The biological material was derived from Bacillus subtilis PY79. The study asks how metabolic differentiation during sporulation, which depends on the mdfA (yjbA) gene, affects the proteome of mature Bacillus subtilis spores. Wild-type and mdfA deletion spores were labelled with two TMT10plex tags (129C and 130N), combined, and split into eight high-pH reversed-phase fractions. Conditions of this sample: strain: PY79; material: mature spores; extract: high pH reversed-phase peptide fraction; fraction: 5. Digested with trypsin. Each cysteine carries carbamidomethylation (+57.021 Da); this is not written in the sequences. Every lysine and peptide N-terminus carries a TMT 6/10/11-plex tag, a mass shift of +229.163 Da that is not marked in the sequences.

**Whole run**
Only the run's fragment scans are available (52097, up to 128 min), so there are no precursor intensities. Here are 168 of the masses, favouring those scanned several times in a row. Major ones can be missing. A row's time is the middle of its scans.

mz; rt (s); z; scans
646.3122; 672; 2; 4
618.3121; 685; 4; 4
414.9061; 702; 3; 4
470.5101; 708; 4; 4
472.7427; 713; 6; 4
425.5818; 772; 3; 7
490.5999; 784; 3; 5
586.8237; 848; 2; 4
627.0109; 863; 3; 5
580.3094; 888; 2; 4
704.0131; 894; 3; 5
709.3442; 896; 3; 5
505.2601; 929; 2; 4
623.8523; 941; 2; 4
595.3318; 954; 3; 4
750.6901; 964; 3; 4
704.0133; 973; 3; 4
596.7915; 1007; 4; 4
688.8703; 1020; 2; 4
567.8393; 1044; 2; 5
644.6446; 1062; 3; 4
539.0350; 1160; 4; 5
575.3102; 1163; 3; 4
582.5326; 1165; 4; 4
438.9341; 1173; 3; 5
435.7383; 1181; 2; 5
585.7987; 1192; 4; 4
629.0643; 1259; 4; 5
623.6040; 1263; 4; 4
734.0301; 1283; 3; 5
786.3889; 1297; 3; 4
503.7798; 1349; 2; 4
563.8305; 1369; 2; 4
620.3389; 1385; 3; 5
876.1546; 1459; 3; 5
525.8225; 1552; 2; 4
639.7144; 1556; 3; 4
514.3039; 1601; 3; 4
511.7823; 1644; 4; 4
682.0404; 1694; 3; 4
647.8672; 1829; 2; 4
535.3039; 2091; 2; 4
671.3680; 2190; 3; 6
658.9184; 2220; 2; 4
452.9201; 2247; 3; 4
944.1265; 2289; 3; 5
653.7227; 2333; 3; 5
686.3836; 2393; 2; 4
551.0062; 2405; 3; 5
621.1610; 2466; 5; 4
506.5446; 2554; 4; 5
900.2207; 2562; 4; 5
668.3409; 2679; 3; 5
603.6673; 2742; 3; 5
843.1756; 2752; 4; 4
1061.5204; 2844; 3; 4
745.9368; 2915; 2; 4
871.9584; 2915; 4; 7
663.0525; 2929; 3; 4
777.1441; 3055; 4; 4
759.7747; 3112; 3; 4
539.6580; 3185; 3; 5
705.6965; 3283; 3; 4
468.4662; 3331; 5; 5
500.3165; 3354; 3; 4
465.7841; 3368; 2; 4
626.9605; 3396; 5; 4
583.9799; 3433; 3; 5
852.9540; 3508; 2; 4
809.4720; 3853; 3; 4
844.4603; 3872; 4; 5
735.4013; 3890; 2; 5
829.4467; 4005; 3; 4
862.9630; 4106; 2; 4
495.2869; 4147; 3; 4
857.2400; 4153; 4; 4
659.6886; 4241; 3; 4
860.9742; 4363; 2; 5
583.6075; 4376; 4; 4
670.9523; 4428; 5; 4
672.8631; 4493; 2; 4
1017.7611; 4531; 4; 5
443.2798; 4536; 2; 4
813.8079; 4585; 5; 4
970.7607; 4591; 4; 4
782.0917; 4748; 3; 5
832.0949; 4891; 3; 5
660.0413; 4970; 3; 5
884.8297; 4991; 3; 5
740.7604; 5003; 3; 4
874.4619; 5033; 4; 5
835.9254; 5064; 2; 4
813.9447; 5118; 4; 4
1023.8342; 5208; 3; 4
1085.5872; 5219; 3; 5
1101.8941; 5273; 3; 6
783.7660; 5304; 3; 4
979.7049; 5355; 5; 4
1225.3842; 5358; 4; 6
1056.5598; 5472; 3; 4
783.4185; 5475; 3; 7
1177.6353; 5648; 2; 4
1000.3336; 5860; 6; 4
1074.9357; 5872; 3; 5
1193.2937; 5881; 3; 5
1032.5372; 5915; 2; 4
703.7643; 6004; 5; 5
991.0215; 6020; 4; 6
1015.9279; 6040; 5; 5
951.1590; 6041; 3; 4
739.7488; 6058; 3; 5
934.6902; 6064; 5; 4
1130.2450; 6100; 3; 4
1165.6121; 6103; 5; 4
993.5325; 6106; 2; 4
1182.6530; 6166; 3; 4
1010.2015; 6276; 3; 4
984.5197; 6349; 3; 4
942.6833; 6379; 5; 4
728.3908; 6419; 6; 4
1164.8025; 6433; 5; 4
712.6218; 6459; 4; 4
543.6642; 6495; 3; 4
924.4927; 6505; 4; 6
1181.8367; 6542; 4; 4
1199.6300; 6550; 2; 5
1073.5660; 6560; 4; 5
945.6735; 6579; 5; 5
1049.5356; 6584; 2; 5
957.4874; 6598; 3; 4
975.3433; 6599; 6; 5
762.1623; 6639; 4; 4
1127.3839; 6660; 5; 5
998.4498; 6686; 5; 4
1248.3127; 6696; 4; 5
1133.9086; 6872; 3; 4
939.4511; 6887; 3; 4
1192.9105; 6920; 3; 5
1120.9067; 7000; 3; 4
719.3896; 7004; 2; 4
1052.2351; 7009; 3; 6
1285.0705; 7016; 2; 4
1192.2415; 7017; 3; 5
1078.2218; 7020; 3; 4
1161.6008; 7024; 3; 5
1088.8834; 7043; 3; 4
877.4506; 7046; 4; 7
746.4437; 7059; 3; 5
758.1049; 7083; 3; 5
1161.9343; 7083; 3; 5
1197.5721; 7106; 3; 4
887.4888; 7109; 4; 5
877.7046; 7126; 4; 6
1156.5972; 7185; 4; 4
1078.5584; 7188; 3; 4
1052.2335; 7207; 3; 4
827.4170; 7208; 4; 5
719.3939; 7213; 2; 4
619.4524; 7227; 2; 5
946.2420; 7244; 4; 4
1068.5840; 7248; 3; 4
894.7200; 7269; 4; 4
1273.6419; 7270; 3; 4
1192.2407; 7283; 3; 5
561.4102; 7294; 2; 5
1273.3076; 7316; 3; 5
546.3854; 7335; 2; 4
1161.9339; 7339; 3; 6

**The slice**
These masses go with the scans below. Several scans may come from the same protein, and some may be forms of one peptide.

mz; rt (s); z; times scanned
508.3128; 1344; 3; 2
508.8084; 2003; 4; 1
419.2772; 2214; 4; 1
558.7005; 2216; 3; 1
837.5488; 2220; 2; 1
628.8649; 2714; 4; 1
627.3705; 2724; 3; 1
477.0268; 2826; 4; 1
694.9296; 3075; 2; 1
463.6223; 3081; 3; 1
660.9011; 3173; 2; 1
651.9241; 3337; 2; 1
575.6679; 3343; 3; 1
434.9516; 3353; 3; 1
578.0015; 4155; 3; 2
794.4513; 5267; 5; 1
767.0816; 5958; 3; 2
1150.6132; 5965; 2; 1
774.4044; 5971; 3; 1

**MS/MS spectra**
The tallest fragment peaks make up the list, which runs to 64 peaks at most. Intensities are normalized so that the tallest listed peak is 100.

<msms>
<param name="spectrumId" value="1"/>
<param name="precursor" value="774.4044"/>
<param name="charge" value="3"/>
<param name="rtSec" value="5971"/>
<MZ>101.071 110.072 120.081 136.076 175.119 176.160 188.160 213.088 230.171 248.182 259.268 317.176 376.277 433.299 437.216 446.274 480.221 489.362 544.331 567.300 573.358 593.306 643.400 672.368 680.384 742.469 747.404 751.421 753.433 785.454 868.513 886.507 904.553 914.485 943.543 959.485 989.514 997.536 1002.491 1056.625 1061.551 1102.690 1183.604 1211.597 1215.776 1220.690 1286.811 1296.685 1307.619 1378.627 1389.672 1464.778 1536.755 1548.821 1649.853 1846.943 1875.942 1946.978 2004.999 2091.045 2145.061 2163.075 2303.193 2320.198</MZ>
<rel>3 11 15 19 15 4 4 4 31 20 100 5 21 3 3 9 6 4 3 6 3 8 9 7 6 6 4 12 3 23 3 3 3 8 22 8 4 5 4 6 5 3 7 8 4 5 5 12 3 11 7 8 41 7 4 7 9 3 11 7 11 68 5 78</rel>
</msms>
Fragment assignments: nothing assigned
Interpretation: unidentified

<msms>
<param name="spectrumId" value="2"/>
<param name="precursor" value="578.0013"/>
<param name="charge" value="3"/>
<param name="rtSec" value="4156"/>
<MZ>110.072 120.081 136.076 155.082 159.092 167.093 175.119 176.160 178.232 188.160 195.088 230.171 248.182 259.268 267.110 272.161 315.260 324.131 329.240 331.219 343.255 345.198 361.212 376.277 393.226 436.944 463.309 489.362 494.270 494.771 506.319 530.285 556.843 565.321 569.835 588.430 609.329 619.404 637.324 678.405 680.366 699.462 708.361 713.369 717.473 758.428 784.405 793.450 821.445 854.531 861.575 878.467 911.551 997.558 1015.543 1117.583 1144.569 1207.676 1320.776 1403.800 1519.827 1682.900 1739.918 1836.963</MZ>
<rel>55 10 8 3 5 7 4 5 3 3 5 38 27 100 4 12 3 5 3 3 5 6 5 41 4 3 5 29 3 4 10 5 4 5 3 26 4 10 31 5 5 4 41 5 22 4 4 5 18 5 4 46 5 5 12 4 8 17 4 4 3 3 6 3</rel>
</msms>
Fragment assignments: 376.277 = y1; 489.362 = y2; 588.430 = y3; 717.473 = y4; 854.531 = y5; 911.551 = y6; 361.212 = b1; 637.324 = b3; 708.361 = b4; 821.445 = b5; 878.467 = b6; 1144.569 = b8; 699.462 = y4-H2O; 609.329 = a3; 680.366 = a4; 793.450 = a5; 167.093 = internal GH-CO; 195.088 = internal GH; 267.110 = internal HE; 324.131 = internal GHE; 110.072 = Imm-H; 120.081 = Imm-F; 230.171 = cleaved tag
Interpretation: MFEAIGHEVIK, probability 99%
Protein: Ribosomal large subunit pseudouridine synthase B (rluB, P35159)

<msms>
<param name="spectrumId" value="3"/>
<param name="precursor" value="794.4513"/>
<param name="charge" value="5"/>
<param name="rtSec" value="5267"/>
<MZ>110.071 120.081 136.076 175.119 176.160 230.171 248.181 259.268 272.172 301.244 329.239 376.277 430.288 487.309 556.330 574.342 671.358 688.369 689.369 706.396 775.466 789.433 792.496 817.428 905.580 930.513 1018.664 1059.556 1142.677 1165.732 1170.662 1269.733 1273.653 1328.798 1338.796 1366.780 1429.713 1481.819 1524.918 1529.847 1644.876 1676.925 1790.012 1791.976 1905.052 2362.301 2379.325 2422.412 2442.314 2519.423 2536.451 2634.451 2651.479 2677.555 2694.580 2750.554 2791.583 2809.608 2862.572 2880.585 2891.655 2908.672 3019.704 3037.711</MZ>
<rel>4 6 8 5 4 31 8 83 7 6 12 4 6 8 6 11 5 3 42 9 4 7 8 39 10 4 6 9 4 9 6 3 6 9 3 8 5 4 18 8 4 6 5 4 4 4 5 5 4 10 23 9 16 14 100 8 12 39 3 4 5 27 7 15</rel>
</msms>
Fragment assignments: 175.119 = y1; 272.172 = y2; 792.496 = y4; 905.580 = y5; 1018.664 = y6; 1165.732 = y7; 1328.798 = y8; 1524.918 = y10; 2694.580 = y18; 2809.608 = y19; 2908.672 = y20; 3037.711 = y21; 329.239 = b1; 430.288 = b2; 487.309 = b3; 574.342 = b4; 689.369 = b5; 817.428 = b6; 930.513 = b7; 1059.556 = b8; 1273.653 = b10; 775.466 = y4-NH3; 2677.555 = y18-NH3; 1338.796 = y18-H2O++; 2791.583 = y19-H2O; 2891.655 = y20-NH3; 3019.704 = y21-H2O; 556.330 = b4-H2O; 671.358 = b5-H2O; 301.244 = a1; 789.433 = a6; 120.081 = Imm-F; 136.076 = Imm-Y; 230.171 = cleaved tag
Interpretation: VTGSDQIEVN[+0.9840]GLKVEREEPVYFLLYKPR picked at isotope +1, probability 90%
Protein: Ribosomal large subunit pseudouridine synthase B (rluB, P35159)

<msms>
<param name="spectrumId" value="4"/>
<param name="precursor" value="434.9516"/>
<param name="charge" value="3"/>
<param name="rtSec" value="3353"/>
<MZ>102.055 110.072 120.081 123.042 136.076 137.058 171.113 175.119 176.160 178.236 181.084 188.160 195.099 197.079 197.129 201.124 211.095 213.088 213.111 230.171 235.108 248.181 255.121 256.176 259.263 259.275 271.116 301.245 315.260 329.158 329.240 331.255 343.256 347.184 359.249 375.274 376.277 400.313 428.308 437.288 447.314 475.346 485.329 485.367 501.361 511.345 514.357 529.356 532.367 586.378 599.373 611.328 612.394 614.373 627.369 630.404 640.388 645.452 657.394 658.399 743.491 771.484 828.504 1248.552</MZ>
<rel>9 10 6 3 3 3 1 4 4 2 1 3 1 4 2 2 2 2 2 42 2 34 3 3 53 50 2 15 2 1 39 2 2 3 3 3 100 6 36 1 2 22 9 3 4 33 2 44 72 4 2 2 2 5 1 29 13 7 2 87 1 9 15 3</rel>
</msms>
Fragment assignments: 376.277 = y1; 475.346 = y2; 532.367 = y3; 645.452 = y4; 329.240 = b1; 428.308 = b2; 529.356 = b3; 658.399 = b4; 771.484 = b5; 828.504 = b6; 359.249 = y1-NH3; 514.357 = y3-H2O; 511.345 = b3-H2O; 640.388 = b4-H2O; 301.245 = a1; 400.313 = a2; 501.361 = a3; 630.404 = a4; 743.491 = a5; 171.113 = internal LG; 201.124 = internal VT; 102.055 = Imm-E; 230.171 = cleaved tag
Interpretation: VVTELGVK, probability 99%
Protein: Ribosomal large subunit pseudouridine synthase B (rluB, P35159)

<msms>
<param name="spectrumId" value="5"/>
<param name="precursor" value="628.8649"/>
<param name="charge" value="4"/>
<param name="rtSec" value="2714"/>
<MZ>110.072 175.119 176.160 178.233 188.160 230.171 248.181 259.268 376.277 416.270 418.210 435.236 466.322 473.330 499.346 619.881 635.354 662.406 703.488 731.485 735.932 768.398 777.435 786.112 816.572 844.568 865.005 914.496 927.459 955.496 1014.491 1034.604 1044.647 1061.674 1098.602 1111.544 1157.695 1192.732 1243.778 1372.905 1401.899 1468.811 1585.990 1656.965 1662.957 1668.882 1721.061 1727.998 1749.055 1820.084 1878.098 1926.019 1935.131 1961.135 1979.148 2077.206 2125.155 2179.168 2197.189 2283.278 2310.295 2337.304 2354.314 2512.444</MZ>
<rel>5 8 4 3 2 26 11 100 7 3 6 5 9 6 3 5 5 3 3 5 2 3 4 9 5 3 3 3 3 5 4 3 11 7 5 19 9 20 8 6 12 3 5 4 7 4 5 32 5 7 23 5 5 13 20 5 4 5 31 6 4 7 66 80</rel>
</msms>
Fragment assignments: 175.119 = y1; 435.236 = y3; 635.354 = y5; 927.459 = y7; 1014.491 = y8; 1111.544 = y9; 1468.811 = y10; 1668.882 = y12; 1926.019 = y15; 731.485 = b3; 844.568 = b4; 1044.647 = b6; 1401.899 = b7; 1585.990 = b9; 1749.055 = b10; 1878.098 = b11; 1979.148 = b12; 418.210 = y3-NH3; 1961.135 = b12-H2O; 703.488 = a3; 816.572 = a4; 1721.061 = a10; 2512.444 = p; 230.171 = cleaved tag
Interpretation: KGSLAEKPSYETVPYR, probability 99%
Protein: AB hydrolase superfamily protein YfhM (yfhM, O31581)

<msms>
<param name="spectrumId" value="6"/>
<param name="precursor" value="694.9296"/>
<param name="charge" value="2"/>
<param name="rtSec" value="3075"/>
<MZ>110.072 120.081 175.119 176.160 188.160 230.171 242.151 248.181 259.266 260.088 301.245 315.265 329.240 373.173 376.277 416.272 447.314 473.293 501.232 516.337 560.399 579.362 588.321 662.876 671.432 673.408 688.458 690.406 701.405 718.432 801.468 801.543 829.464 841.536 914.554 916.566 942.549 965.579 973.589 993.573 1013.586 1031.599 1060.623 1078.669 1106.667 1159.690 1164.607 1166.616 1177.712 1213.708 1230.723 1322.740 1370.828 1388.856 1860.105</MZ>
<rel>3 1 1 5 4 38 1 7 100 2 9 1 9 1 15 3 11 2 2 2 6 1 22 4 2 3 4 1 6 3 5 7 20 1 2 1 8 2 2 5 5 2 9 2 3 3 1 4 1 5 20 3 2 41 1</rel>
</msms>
Fragment assignments: 376.277 = y1; 447.314 = y2; 560.399 = y3; 688.458 = y4; 801.543 = y5; 916.566 = y6; 973.589 = y7; 1060.623 = y8; 329.240 = b1; 416.272 = b2; 473.293 = b3; 588.321 = b4; 701.405 = b5; 829.464 = b6; 942.549 = b7; 1013.586 = b8; 671.432 = y4-NH3; 301.245 = a1; 673.408 = a5; 801.468 = a6; 914.554 = a7; 1388.856 = p; 260.088 = internal SGD; 373.173 = internal SGDL; 230.171 = cleaved tag
Interpretation: VSGDLQIAK, probability 99%
Protein: Ribosome-binding factor A (rbfA, P32731)

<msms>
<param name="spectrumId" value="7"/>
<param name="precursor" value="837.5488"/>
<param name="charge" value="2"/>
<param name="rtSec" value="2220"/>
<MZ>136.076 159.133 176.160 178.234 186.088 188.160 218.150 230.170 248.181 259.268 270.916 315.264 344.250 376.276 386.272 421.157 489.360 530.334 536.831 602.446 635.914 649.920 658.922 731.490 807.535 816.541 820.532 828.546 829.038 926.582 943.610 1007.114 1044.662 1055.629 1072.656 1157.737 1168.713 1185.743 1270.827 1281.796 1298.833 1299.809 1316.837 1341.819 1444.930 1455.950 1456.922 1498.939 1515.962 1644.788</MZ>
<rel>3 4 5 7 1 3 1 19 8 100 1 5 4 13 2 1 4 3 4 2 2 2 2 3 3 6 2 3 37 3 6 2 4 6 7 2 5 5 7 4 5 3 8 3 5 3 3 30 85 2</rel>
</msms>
Fragment assignments: 376.276 = y1; 489.360 = y2; 602.446 = y3; 731.490 = y4; 386.272 = b1; 943.610 = b4; 1072.656 = b5; 536.831 = b5++; 1185.743 = b6; 1298.833 = b7; 649.920 = b7++; 1270.827 = y7-H2O; 635.914 = y7-H2O++; 926.582 = b4-NH3; 1055.629 = b5-NH3; 1168.713 = b6-NH3; 1281.796 = b7-NH3; 1044.662 = a5; 828.546 = p-H2O++; 829.038 = p-NH3++; 230.170 = cleaved tag
Interpretation: RKAEELIK, probability 98%
Protein: Ribosomal large subunit pseudouridine synthase B (rluB, P35159)

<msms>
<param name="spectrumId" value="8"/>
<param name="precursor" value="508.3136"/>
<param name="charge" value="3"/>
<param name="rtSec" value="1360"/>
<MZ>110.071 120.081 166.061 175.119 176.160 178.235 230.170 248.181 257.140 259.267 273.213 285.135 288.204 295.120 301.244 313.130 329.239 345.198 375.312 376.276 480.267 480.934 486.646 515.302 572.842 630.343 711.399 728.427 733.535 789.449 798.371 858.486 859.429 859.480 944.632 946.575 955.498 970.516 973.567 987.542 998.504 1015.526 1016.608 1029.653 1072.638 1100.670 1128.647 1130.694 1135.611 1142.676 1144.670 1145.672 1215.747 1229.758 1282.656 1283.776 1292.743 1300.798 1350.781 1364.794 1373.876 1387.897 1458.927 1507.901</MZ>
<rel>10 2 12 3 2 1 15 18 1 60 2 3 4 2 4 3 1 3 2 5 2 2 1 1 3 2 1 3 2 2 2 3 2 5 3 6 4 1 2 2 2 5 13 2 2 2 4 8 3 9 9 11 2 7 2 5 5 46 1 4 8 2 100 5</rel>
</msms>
Fragment assignments: 376.276 = y1; 733.535 = y2; 329.239 = b1; 515.302 = b3; 944.632 = y4-CH4SO; 1130.694 = y6-CH4SO; 301.244 = a1; 230.170 = cleaved tag
Interpretation: VGEQM[+15.9949]KK, probability 45%
Protein: Ribosome-binding factor A (rbfA, P32731), if the peptide is right

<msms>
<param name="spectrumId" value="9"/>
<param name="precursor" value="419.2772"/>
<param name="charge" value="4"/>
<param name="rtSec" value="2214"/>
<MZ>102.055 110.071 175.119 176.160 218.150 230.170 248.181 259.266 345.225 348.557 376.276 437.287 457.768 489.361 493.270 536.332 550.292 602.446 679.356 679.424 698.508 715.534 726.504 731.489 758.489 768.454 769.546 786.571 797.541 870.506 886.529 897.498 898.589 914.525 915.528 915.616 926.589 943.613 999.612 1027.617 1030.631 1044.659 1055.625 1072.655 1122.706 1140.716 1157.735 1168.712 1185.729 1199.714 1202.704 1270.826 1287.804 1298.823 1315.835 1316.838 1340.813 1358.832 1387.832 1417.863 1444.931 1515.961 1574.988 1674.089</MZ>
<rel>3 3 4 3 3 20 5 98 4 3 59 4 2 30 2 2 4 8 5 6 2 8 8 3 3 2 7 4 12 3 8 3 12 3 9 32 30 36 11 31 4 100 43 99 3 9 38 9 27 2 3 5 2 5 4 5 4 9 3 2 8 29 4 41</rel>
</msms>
The same neutral mass as scan 7, in a different charge state and at about the same time. Shared peaks include that scan's b4, b5, b6, b7, y1, y2, y3 and y4.
Fragment assignments: 376.276 = y1; 489.361 = y2; 602.446 = y3; 731.489 = y4; 943.613 = b4; 1072.655 = b5; 1185.729 = b6; 1298.823 = b7; 1270.826 = y7-H2O; 726.504 = b2-NH3; 797.541 = b3-NH3; 926.589 = b4-NH3; 1055.625 = b5-NH3; 1168.712 = b6-NH3; 715.534 = a2; 786.571 = a3; 915.616 = a4; 1044.659 = a5; 1674.089 = p; 102.055 = Imm-E; 230.170 = cleaved tag
Interpretation: RKAEELIK, probability 99%
Protein: Ribosomal large subunit pseudouridine synthase B (rluB, P35159)

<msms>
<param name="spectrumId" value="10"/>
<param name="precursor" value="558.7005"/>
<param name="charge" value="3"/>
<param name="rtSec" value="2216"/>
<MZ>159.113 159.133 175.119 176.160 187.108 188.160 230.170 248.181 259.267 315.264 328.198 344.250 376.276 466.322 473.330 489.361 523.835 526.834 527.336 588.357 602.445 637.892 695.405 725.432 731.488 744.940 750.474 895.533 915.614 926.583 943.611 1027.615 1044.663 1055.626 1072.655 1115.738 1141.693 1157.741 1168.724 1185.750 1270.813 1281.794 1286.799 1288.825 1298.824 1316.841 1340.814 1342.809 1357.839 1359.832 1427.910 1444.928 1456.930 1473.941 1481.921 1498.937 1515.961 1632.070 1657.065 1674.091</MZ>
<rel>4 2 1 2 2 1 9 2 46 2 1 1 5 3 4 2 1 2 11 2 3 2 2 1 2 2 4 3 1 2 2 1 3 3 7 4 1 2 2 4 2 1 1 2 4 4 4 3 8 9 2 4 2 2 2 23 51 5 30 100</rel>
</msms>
The same neutral mass as scan 9, at another charge and at about the same time. Recurring here: that scan's b4, b5, b7, y1, y2, y3 and y4.
Fragment assignments: 376.276 = y1; 489.361 = y2; 602.445 = y3; 731.488 = y4; 1288.825 = y7; 943.611 = b4; 1072.655 = b5; 1298.824 = b7; 1270.813 = y7-H2O; 926.583 = b4-NH3; 1055.626 = b5-NH3; 1281.794 = b7-NH3; 915.614 = a4; 1044.663 = a5; 1674.091 = p; 230.170 = cleaved tag
Interpretation: RKAEELIK, probability 90%
Protein: Ribosomal large subunit pseudouridine synthase B (rluB, P35159)

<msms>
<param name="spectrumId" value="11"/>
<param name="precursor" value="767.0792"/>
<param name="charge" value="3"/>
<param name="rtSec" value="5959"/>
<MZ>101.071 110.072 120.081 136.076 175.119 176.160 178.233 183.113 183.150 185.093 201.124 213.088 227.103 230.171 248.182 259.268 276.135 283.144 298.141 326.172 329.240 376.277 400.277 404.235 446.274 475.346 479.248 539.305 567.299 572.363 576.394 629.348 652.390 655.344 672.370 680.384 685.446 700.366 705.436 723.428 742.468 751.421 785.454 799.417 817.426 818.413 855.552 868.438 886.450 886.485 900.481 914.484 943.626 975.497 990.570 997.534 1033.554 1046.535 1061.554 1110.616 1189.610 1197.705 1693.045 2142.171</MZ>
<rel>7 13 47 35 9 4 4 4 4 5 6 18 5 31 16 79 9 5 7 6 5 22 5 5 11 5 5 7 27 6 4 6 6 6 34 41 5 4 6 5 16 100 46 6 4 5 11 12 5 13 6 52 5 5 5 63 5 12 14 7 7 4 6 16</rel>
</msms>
Fragment assignments: 175.119 = y1; 446.274 = y4; 672.370 = y6; 785.454 = y7; 900.481 = y8; 997.534 = y9; 1110.616 = y10; 404.235 = b2; 567.299 = b3; 680.384 = b4; 751.421 = b5; 914.484 = b6; 1061.554 = b7; 1189.610 = b8; 655.344 = y6-NH3; 539.305 = a3; 652.390 = a4; 723.428 = a5; 886.485 = a6; 1033.554 = a7; 183.113 = internal SL-H2O; 185.093 = internal PD-CO; 201.124 = internal SL; 213.088 = internal PD; 227.103 = internal PE; 276.135 = internal FQ; 298.141 = internal PEA; 326.172 = internal LPD; 101.071 = Imm-Q; 120.081 = Imm-F; 136.076 = Imm-Y; 230.171 = cleaved tag
Interpretation: SSYIAYFQLPDIPEASLR, probability 99%
Protein: AB hydrolase superfamily protein YfhM (yfhM, O31581)
Probable co-eluting peptide: VATAIGLLGGDIGEVETVK (3+), giving 376.277 = y1; 400.277 = b2; 475.346 = y2; 572.363 = b4; 576.394 = y3; 685.446 = b5; 705.436 = y4; 742.468 = b6; 855.552 = b7; 990.570 = y7; 1197.705 = b11

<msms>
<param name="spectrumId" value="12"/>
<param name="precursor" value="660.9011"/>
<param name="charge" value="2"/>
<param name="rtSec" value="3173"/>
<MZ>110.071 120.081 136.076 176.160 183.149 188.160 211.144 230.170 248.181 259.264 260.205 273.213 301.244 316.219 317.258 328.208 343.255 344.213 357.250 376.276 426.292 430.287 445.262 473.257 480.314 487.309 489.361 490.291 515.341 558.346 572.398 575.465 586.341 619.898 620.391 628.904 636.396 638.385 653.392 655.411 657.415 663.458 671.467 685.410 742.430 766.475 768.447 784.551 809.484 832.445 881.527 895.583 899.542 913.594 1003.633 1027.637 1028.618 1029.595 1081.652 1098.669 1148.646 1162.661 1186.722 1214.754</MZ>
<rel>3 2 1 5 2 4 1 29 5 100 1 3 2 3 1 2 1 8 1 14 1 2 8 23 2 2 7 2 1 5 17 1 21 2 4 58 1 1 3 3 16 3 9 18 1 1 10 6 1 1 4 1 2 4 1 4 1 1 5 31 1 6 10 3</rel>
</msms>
Fragment assignments: 376.276 = y1; 489.361 = y2; 636.396 = y3; 344.213 = b1; 473.257 = b2; 586.341 = b3; 685.410 = b4; 832.445 = b5; 572.398 = y3-CH4SO; 671.467 = y4-CH4SO; 784.551 = y5-CH4SO; 913.594 = y6-CH4SO; 768.447 = b5-CH4SO; 881.527 = b6-CH4SO; 316.219 = a1; 445.262 = a2; 558.346 = a3; 657.415 = a4; 628.904 = p-CH4SO++; 230.170 = cleaved tag
Interpretation: NELVM[+15.9949]LK, probability 99%
Protein: UPF0750 membrane protein YpjC (ypjC, P42978)

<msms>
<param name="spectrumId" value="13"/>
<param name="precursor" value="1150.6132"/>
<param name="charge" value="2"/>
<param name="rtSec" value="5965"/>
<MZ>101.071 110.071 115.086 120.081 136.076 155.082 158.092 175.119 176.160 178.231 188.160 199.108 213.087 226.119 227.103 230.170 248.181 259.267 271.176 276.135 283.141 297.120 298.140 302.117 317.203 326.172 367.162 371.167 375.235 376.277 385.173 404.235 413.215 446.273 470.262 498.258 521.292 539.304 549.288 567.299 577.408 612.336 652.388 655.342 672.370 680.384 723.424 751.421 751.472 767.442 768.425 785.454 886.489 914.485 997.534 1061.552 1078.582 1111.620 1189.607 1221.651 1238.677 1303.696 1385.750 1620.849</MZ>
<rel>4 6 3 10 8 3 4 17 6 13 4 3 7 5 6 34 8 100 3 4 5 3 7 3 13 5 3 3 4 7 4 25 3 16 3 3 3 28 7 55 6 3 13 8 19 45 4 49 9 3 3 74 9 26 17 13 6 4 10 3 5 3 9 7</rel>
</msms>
Fragment assignments: 175.119 = y1; 375.235 = y3; 446.273 = y4; 672.370 = y6; 785.454 = y7; 997.534 = y9; 1238.677 = y11; 1385.750 = y12; 317.203 = b1; 404.235 = b2; 567.299 = b3; 680.384 = b4; 751.421 = b5; 914.485 = b6; 1061.552 = b7; 1189.607 = b8; 158.092 = y1-NH3; 271.176 = y2-NH3; 655.342 = y6-NH3; 767.442 = y7-H2O; 768.425 = y7-NH3; 1221.651 = y11-NH3; 549.288 = b3-H2O; 539.304 = a3; 652.388 = a4; 723.424 = a5; 886.489 = a6; 199.108 = internal PE-CO; 213.087 = internal PD; 227.103 = internal PE; 276.135 = internal FQ; 298.140 = internal PEA; 326.172 = internal LPD; 385.173 = internal PEAS; 498.258 = internal PEASL; 101.071 = Imm-Q; 120.081 = Imm-F; 136.076 = Imm-Y; 230.170 = cleaved tag
Interpretation: SSYIAYFQLPDIPEASLR picked at isotope +1, probability 99%
Protein: AB hydrolase superfamily protein YfhM (yfhM, O31581)

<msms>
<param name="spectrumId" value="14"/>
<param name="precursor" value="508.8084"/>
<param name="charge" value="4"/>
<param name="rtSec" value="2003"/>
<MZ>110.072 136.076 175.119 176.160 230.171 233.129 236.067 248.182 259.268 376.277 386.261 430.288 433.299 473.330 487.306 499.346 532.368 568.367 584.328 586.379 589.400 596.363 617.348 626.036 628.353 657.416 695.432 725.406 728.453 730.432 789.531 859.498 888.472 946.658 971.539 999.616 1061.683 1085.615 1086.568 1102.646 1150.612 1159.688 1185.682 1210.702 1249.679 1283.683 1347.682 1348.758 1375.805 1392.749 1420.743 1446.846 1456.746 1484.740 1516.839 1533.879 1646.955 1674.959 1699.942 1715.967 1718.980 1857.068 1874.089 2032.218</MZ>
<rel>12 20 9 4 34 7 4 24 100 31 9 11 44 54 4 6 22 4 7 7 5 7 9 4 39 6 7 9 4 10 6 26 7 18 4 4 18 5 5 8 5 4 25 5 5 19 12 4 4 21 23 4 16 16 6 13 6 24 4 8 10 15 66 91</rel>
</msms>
Fragment assignments: 376.277 = y1; 589.400 = y3; 946.658 = y4; 1061.683 = y5; 1375.805 = y8; 1446.846 = y9; 1533.879 = y10; 1646.955 = y11; 386.261 = b2; 499.346 = b3; 586.379 = b4; 657.416 = b5; 728.453 = b6; 971.539 = b8; 1086.568 = b9; 1159.688 = y6-NH3; 568.367 = b4-H2O; 2032.218 = p; 230.171 = cleaved tag
Interpretation: GVISAAQDDKGRK, probability 99%
Protein: Ribosomal large subunit pseudouridine synthase B (rluB, P35159)

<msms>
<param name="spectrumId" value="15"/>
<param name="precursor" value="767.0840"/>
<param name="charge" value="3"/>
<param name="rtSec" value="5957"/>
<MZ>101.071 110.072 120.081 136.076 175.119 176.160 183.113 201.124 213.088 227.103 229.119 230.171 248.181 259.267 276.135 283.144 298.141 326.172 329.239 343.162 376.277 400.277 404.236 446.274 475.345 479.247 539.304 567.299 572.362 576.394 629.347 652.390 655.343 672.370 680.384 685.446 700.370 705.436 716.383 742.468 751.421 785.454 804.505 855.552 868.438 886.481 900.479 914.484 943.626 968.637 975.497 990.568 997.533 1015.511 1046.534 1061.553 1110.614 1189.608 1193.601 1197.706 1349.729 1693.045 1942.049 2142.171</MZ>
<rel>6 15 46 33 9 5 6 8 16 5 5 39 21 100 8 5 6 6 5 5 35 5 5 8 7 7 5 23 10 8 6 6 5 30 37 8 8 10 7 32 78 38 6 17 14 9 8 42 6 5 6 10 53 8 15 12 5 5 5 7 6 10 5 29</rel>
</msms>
The same precursor as scan 11 and at about the same time. The peaks in common include that scan's b8, y1, y4, y6, y7, y8, y9 and y10.
Fragment assignments: 175.119 = y1; 446.274 = y4; 672.370 = y6; 785.454 = y7; 900.479 = y8; 997.533 = y9; 1110.614 = y10; 404.236 = b2; 567.299 = b3; 680.384 = b4; 751.421 = b5; 914.484 = b6; 1061.553 = b7; 1189.608 = b8; 655.343 = y6-NH3; 539.304 = a3; 652.390 = a4; 183.113 = internal SL-H2O; 201.124 = internal SL; 213.088 = internal PD; 227.103 = internal PE; 229.119 = internal DI; 276.135 = internal FQ; 298.141 = internal PEA; 326.172 = internal LPD; 101.071 = Imm-Q; 120.081 = Imm-F; 136.076 = Imm-Y; 230.171 = cleaved tag
Interpretation: SSYIAYFQLPDIPEASLR, probability 90%
Protein: AB hydrolase superfamily protein YfhM (yfhM, O31581)
Probable co-eluting peptide: VATAIGLLGGDIGEVETVK (3+), giving 376.277 = y1; 400.277 = b2; 475.345 = y2; 572.362 = b4; 576.394 = y3; 685.446 = b5; 705.436 = y4; 742.468 = b6; 804.505 = y5; 855.552 = b7; 968.637 = b8; 990.568 = y7; 1197.706 = b11

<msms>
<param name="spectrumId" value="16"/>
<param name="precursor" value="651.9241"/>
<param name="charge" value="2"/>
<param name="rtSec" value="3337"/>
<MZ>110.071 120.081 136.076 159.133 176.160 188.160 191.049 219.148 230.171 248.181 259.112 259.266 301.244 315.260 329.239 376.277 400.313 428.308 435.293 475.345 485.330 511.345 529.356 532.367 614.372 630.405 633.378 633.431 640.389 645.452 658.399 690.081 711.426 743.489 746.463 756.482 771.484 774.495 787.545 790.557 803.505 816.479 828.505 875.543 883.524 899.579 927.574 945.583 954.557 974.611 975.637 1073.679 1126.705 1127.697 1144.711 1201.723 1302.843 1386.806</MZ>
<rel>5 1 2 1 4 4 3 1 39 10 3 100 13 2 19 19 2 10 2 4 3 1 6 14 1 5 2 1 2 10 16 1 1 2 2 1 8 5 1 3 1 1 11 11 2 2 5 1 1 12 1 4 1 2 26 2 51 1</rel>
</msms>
The same neutral mass as scan 4, in a different charge state and at about the same time. The peaks in common include that scan's b3, b4, b5, b6, y1, y2, y3 and y4.
Fragment assignments: 376.277 = y1; 475.345 = y2; 532.367 = y3; 645.452 = y4; 774.495 = y5; 875.543 = y6; 974.611 = y7; 329.239 = b1; 428.308 = b2; 529.356 = b3; 658.399 = b4; 771.484 = b5; 828.505 = b6; 927.574 = b7; 756.482 = y5-H2O; 511.345 = b3-H2O; 640.389 = b4-H2O; 301.244 = a1; 400.313 = a2; 630.405 = a4; 743.489 = a5; 899.579 = a7; 1302.843 = p; 230.171 = cleaved tag
Interpretation: VVTELGVK, probability 99%
Protein: Ribosomal large subunit pseudouridine synthase B (rluB, P35159)

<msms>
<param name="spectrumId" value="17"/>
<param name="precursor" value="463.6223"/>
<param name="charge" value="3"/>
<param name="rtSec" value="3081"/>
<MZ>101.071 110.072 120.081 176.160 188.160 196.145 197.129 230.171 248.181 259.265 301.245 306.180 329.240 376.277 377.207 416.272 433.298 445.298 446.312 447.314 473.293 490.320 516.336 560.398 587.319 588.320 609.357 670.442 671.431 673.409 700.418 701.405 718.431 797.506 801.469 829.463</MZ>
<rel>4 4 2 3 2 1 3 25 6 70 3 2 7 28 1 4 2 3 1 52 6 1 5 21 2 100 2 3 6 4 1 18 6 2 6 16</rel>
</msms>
Same neutral mass as scan 6, at another charge and at about the same time. Shared peaks include scan 6's b2, b3, b4, b5, b6, y1, y2 and y3.
Fragment assignments: 376.277 = y1; 447.314 = y2; 560.398 = y3; 329.240 = b1; 416.272 = b2; 473.293 = b3; 588.320 = b4; 701.405 = b5; 829.463 = b6; 670.442 = y4-H2O; 671.431 = y4-NH3; 301.245 = a1; 445.298 = a3; 673.409 = a5; 801.469 = a6; 101.071 = Imm-Q; 230.171 = cleaved tag
Interpretation: VSGDLQIAK, probability 99%
Protein: Ribosome-binding factor A (rbfA, P32731)

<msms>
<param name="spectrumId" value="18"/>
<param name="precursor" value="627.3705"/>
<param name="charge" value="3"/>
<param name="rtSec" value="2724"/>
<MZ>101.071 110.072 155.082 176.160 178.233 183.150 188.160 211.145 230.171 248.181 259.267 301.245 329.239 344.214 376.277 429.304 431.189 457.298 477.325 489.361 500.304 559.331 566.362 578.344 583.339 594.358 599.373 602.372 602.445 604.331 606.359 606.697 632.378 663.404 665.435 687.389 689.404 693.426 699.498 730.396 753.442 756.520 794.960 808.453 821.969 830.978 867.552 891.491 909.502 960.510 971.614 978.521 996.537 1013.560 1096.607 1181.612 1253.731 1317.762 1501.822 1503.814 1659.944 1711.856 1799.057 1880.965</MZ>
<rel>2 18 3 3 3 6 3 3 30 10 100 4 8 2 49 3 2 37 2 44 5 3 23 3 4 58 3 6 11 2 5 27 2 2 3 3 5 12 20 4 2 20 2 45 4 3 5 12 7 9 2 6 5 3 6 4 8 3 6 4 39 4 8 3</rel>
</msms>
Fragment assignments: 376.277 = y1; 489.361 = y2; 602.445 = y3; 699.498 = y4; 756.520 = y5; 971.614 = y7; 329.239 = b1; 457.298 = b2; 594.358 = b3; 693.426 = b4; 808.453 = b5; 909.502 = b6; 996.537 = b7; 1181.612 = b9; 867.552 = y6-NH3; 891.491 = b6-H2O; 978.521 = b7-H2O; 301.245 = a1; 429.304 = a2; 566.362 = a3; 665.435 = a4; 155.082 = internal GP; 183.150 = internal PL-CO; 211.145 = internal PL; 101.071 = Imm-Q; 110.072 = Imm-H; 230.171 = cleaved tag
Interpretation: VQHVDTSQGPLLK, probability 99%
Protein: UPF0699 transmembrane protein YdbS (ydbS, P96615)

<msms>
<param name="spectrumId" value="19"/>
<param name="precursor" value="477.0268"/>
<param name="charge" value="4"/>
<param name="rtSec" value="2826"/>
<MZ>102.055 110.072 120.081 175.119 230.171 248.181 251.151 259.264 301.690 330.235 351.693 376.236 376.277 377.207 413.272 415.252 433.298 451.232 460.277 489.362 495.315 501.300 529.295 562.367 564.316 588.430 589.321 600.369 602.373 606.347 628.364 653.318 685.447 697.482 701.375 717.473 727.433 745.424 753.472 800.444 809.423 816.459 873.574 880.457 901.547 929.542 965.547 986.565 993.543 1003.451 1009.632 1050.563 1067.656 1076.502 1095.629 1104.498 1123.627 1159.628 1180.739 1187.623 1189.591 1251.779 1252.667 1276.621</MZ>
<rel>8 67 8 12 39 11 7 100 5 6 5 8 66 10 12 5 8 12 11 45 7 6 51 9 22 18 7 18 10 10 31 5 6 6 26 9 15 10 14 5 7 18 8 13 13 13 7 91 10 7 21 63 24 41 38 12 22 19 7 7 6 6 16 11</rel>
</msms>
Fragment assignments: 376.277 = y1; 489.362 = y2; 588.430 = y3; 717.473 = y4; 809.423 = b4; 880.457 = b5; 993.543 = b6; 1050.563 = b7; 1187.623 = b8; 745.424 = b4-CH4SO; 816.459 = b5-CH4SO; 929.542 = b6-CH4SO; 986.565 = b7-CH4SO; 1123.627 = b8-CH4SO; 1252.667 = b9-CH4SO; 965.547 = a6; 1159.628 = a8; 102.055 = Imm-E; 110.072 = Imm-H; 120.081 = Imm-F; 230.171 = cleaved tag
Interpretation: RM[+15.9949]FEAIGHEVIK picked at isotope +1, probability 99%
Protein: Ribosomal large subunit pseudouridine synthase B (rluB, P35159)

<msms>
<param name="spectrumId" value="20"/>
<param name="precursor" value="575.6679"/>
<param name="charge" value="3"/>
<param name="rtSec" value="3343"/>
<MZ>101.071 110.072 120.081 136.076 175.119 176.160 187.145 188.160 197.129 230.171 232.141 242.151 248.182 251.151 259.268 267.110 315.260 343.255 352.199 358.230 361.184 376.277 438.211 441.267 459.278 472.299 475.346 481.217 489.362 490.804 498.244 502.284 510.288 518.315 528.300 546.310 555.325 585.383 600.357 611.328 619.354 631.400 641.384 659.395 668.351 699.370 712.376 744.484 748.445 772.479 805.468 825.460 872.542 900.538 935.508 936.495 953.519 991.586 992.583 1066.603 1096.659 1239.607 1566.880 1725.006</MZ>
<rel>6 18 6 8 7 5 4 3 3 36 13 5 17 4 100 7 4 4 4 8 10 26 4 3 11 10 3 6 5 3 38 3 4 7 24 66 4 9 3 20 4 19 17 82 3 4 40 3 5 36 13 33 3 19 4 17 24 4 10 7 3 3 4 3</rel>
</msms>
Fragment assignments: 175.119 = y1; 232.141 = y2; 361.184 = y3; 498.244 = y4; 611.328 = y5; 712.376 = y6; 825.460 = y7; 953.519 = y8; 1066.603 = y9; 358.230 = b1; 459.278 = b2; 546.310 = b3; 659.395 = b4; 772.479 = b5; 900.538 = b6; 481.217 = y4-NH3; 935.508 = y8-H2O; 936.495 = y8-NH3; 441.267 = b2-H2O; 528.300 = b3-H2O; 641.384 = b4-H2O; 1096.659 = b8-H2O; 518.315 = a3; 631.400 = a4; 744.484 = a5; 872.542 = a6; 242.151 = internal IQ; 251.151 = internal IH; 267.110 = internal HE; 352.199 = internal TIH; 101.071 = Imm-Q; 110.072 = Imm-H; 230.171 = cleaved tag
Interpretation: QTSIIQLTIHEGR, probability 99%
Protein: Ribosomal large subunit pseudouridine synthase B (rluB, P35159)

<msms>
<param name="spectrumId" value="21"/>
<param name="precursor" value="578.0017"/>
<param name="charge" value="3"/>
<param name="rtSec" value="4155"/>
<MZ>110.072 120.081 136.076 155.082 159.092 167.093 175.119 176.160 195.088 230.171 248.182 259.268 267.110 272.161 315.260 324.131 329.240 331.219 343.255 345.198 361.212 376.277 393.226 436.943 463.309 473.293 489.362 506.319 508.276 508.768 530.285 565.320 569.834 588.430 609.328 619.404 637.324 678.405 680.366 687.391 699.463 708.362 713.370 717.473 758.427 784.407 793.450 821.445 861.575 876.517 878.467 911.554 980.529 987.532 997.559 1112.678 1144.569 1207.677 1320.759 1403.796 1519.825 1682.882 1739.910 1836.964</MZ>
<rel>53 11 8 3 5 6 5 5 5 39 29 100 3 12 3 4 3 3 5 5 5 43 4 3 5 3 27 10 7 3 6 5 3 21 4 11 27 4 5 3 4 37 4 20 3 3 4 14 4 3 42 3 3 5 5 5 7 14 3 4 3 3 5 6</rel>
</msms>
Same precursor as scan 2 and at about the same time. Shared peaks include scan 2's b5, b6, b8, y1, y2, y3, y4 and y6.
Fragment assignments: 376.277 = y1; 489.362 = y2; 588.430 = y3; 717.473 = y4; 911.554 = y6; 361.212 = b1; 508.276 = b2; 637.324 = b3; 708.362 = b4; 821.445 = b5; 878.467 = b6; 1144.569 = b8; 699.463 = y4-H2O; 609.328 = a3; 680.366 = a4; 793.450 = a5; 167.093 = internal GH-CO; 195.088 = internal GH; 267.110 = internal HE; 324.131 = internal GHE; 110.072 = Imm-H; 120.081 = Imm-F; 230.171 = cleaved tag
Interpretation: MFEAIGHEVIK, probability 99%
Protein: Ribosomal large subunit pseudouridine synthase B (rluB, P35159)

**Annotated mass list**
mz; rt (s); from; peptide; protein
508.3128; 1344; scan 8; VGEQM[+15.9949]KK (only a guess); rbfA, if the peptide is right
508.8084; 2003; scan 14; GVISAAQDDKGRK; rluB
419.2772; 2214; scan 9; RKAEELIK; rluB
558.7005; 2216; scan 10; RKAEELIK; rluB
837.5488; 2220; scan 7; RKAEELIK; rluB
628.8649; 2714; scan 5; KGSLAEKPSYETVPYR; yfhM
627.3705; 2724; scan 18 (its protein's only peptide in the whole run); VQHVDTSQGPLLK; ydbS (rests on one peptide)
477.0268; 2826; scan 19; RM[+15.9949]FEAIGHEVIK picked at isotope +1; rluB
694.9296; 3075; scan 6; VSGDLQIAK; rbfA
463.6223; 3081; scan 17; VSGDLQIAK; rbfA
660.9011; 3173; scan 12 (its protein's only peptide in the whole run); NELVM[+15.9949]LK; ypjC (rests on one peptide)
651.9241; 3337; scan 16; VVTELGVK; rluB
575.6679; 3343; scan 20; QTSIIQLTIHEGR; rluB
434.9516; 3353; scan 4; VVTELGVK; rluB
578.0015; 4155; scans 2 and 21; MFEAIGHEVIK; rluB
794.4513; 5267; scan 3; VTGSDQIEVN[+0.9840]GLKVEREEPVYFLLYKPR picked at isotope +1; rluB
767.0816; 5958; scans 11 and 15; SSYIAYFQLPDIPEASLR; yfhM
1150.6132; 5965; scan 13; SSYIAYFQLPDIPEASLR picked at isotope +1; yfhM
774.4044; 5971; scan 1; unassigned; -

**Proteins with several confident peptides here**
- Scans 2, 3, 4, 7, 9, 10, 14, 16, 19, 20 and 21: 7 peptides of Ribosomal large subunit pseudouridine synthase B (rluB, P35159). These scans cover residues 17-24, 34-82, 174-186 and 192-203 of its 244 residues.
- Scans 5, 11, 13 and 15: 2 peptides of AB hydrolase superfamily protein YfhM (yfhM, O31581). These scans cover residues 148-165 and 215-230 of its 286 residues.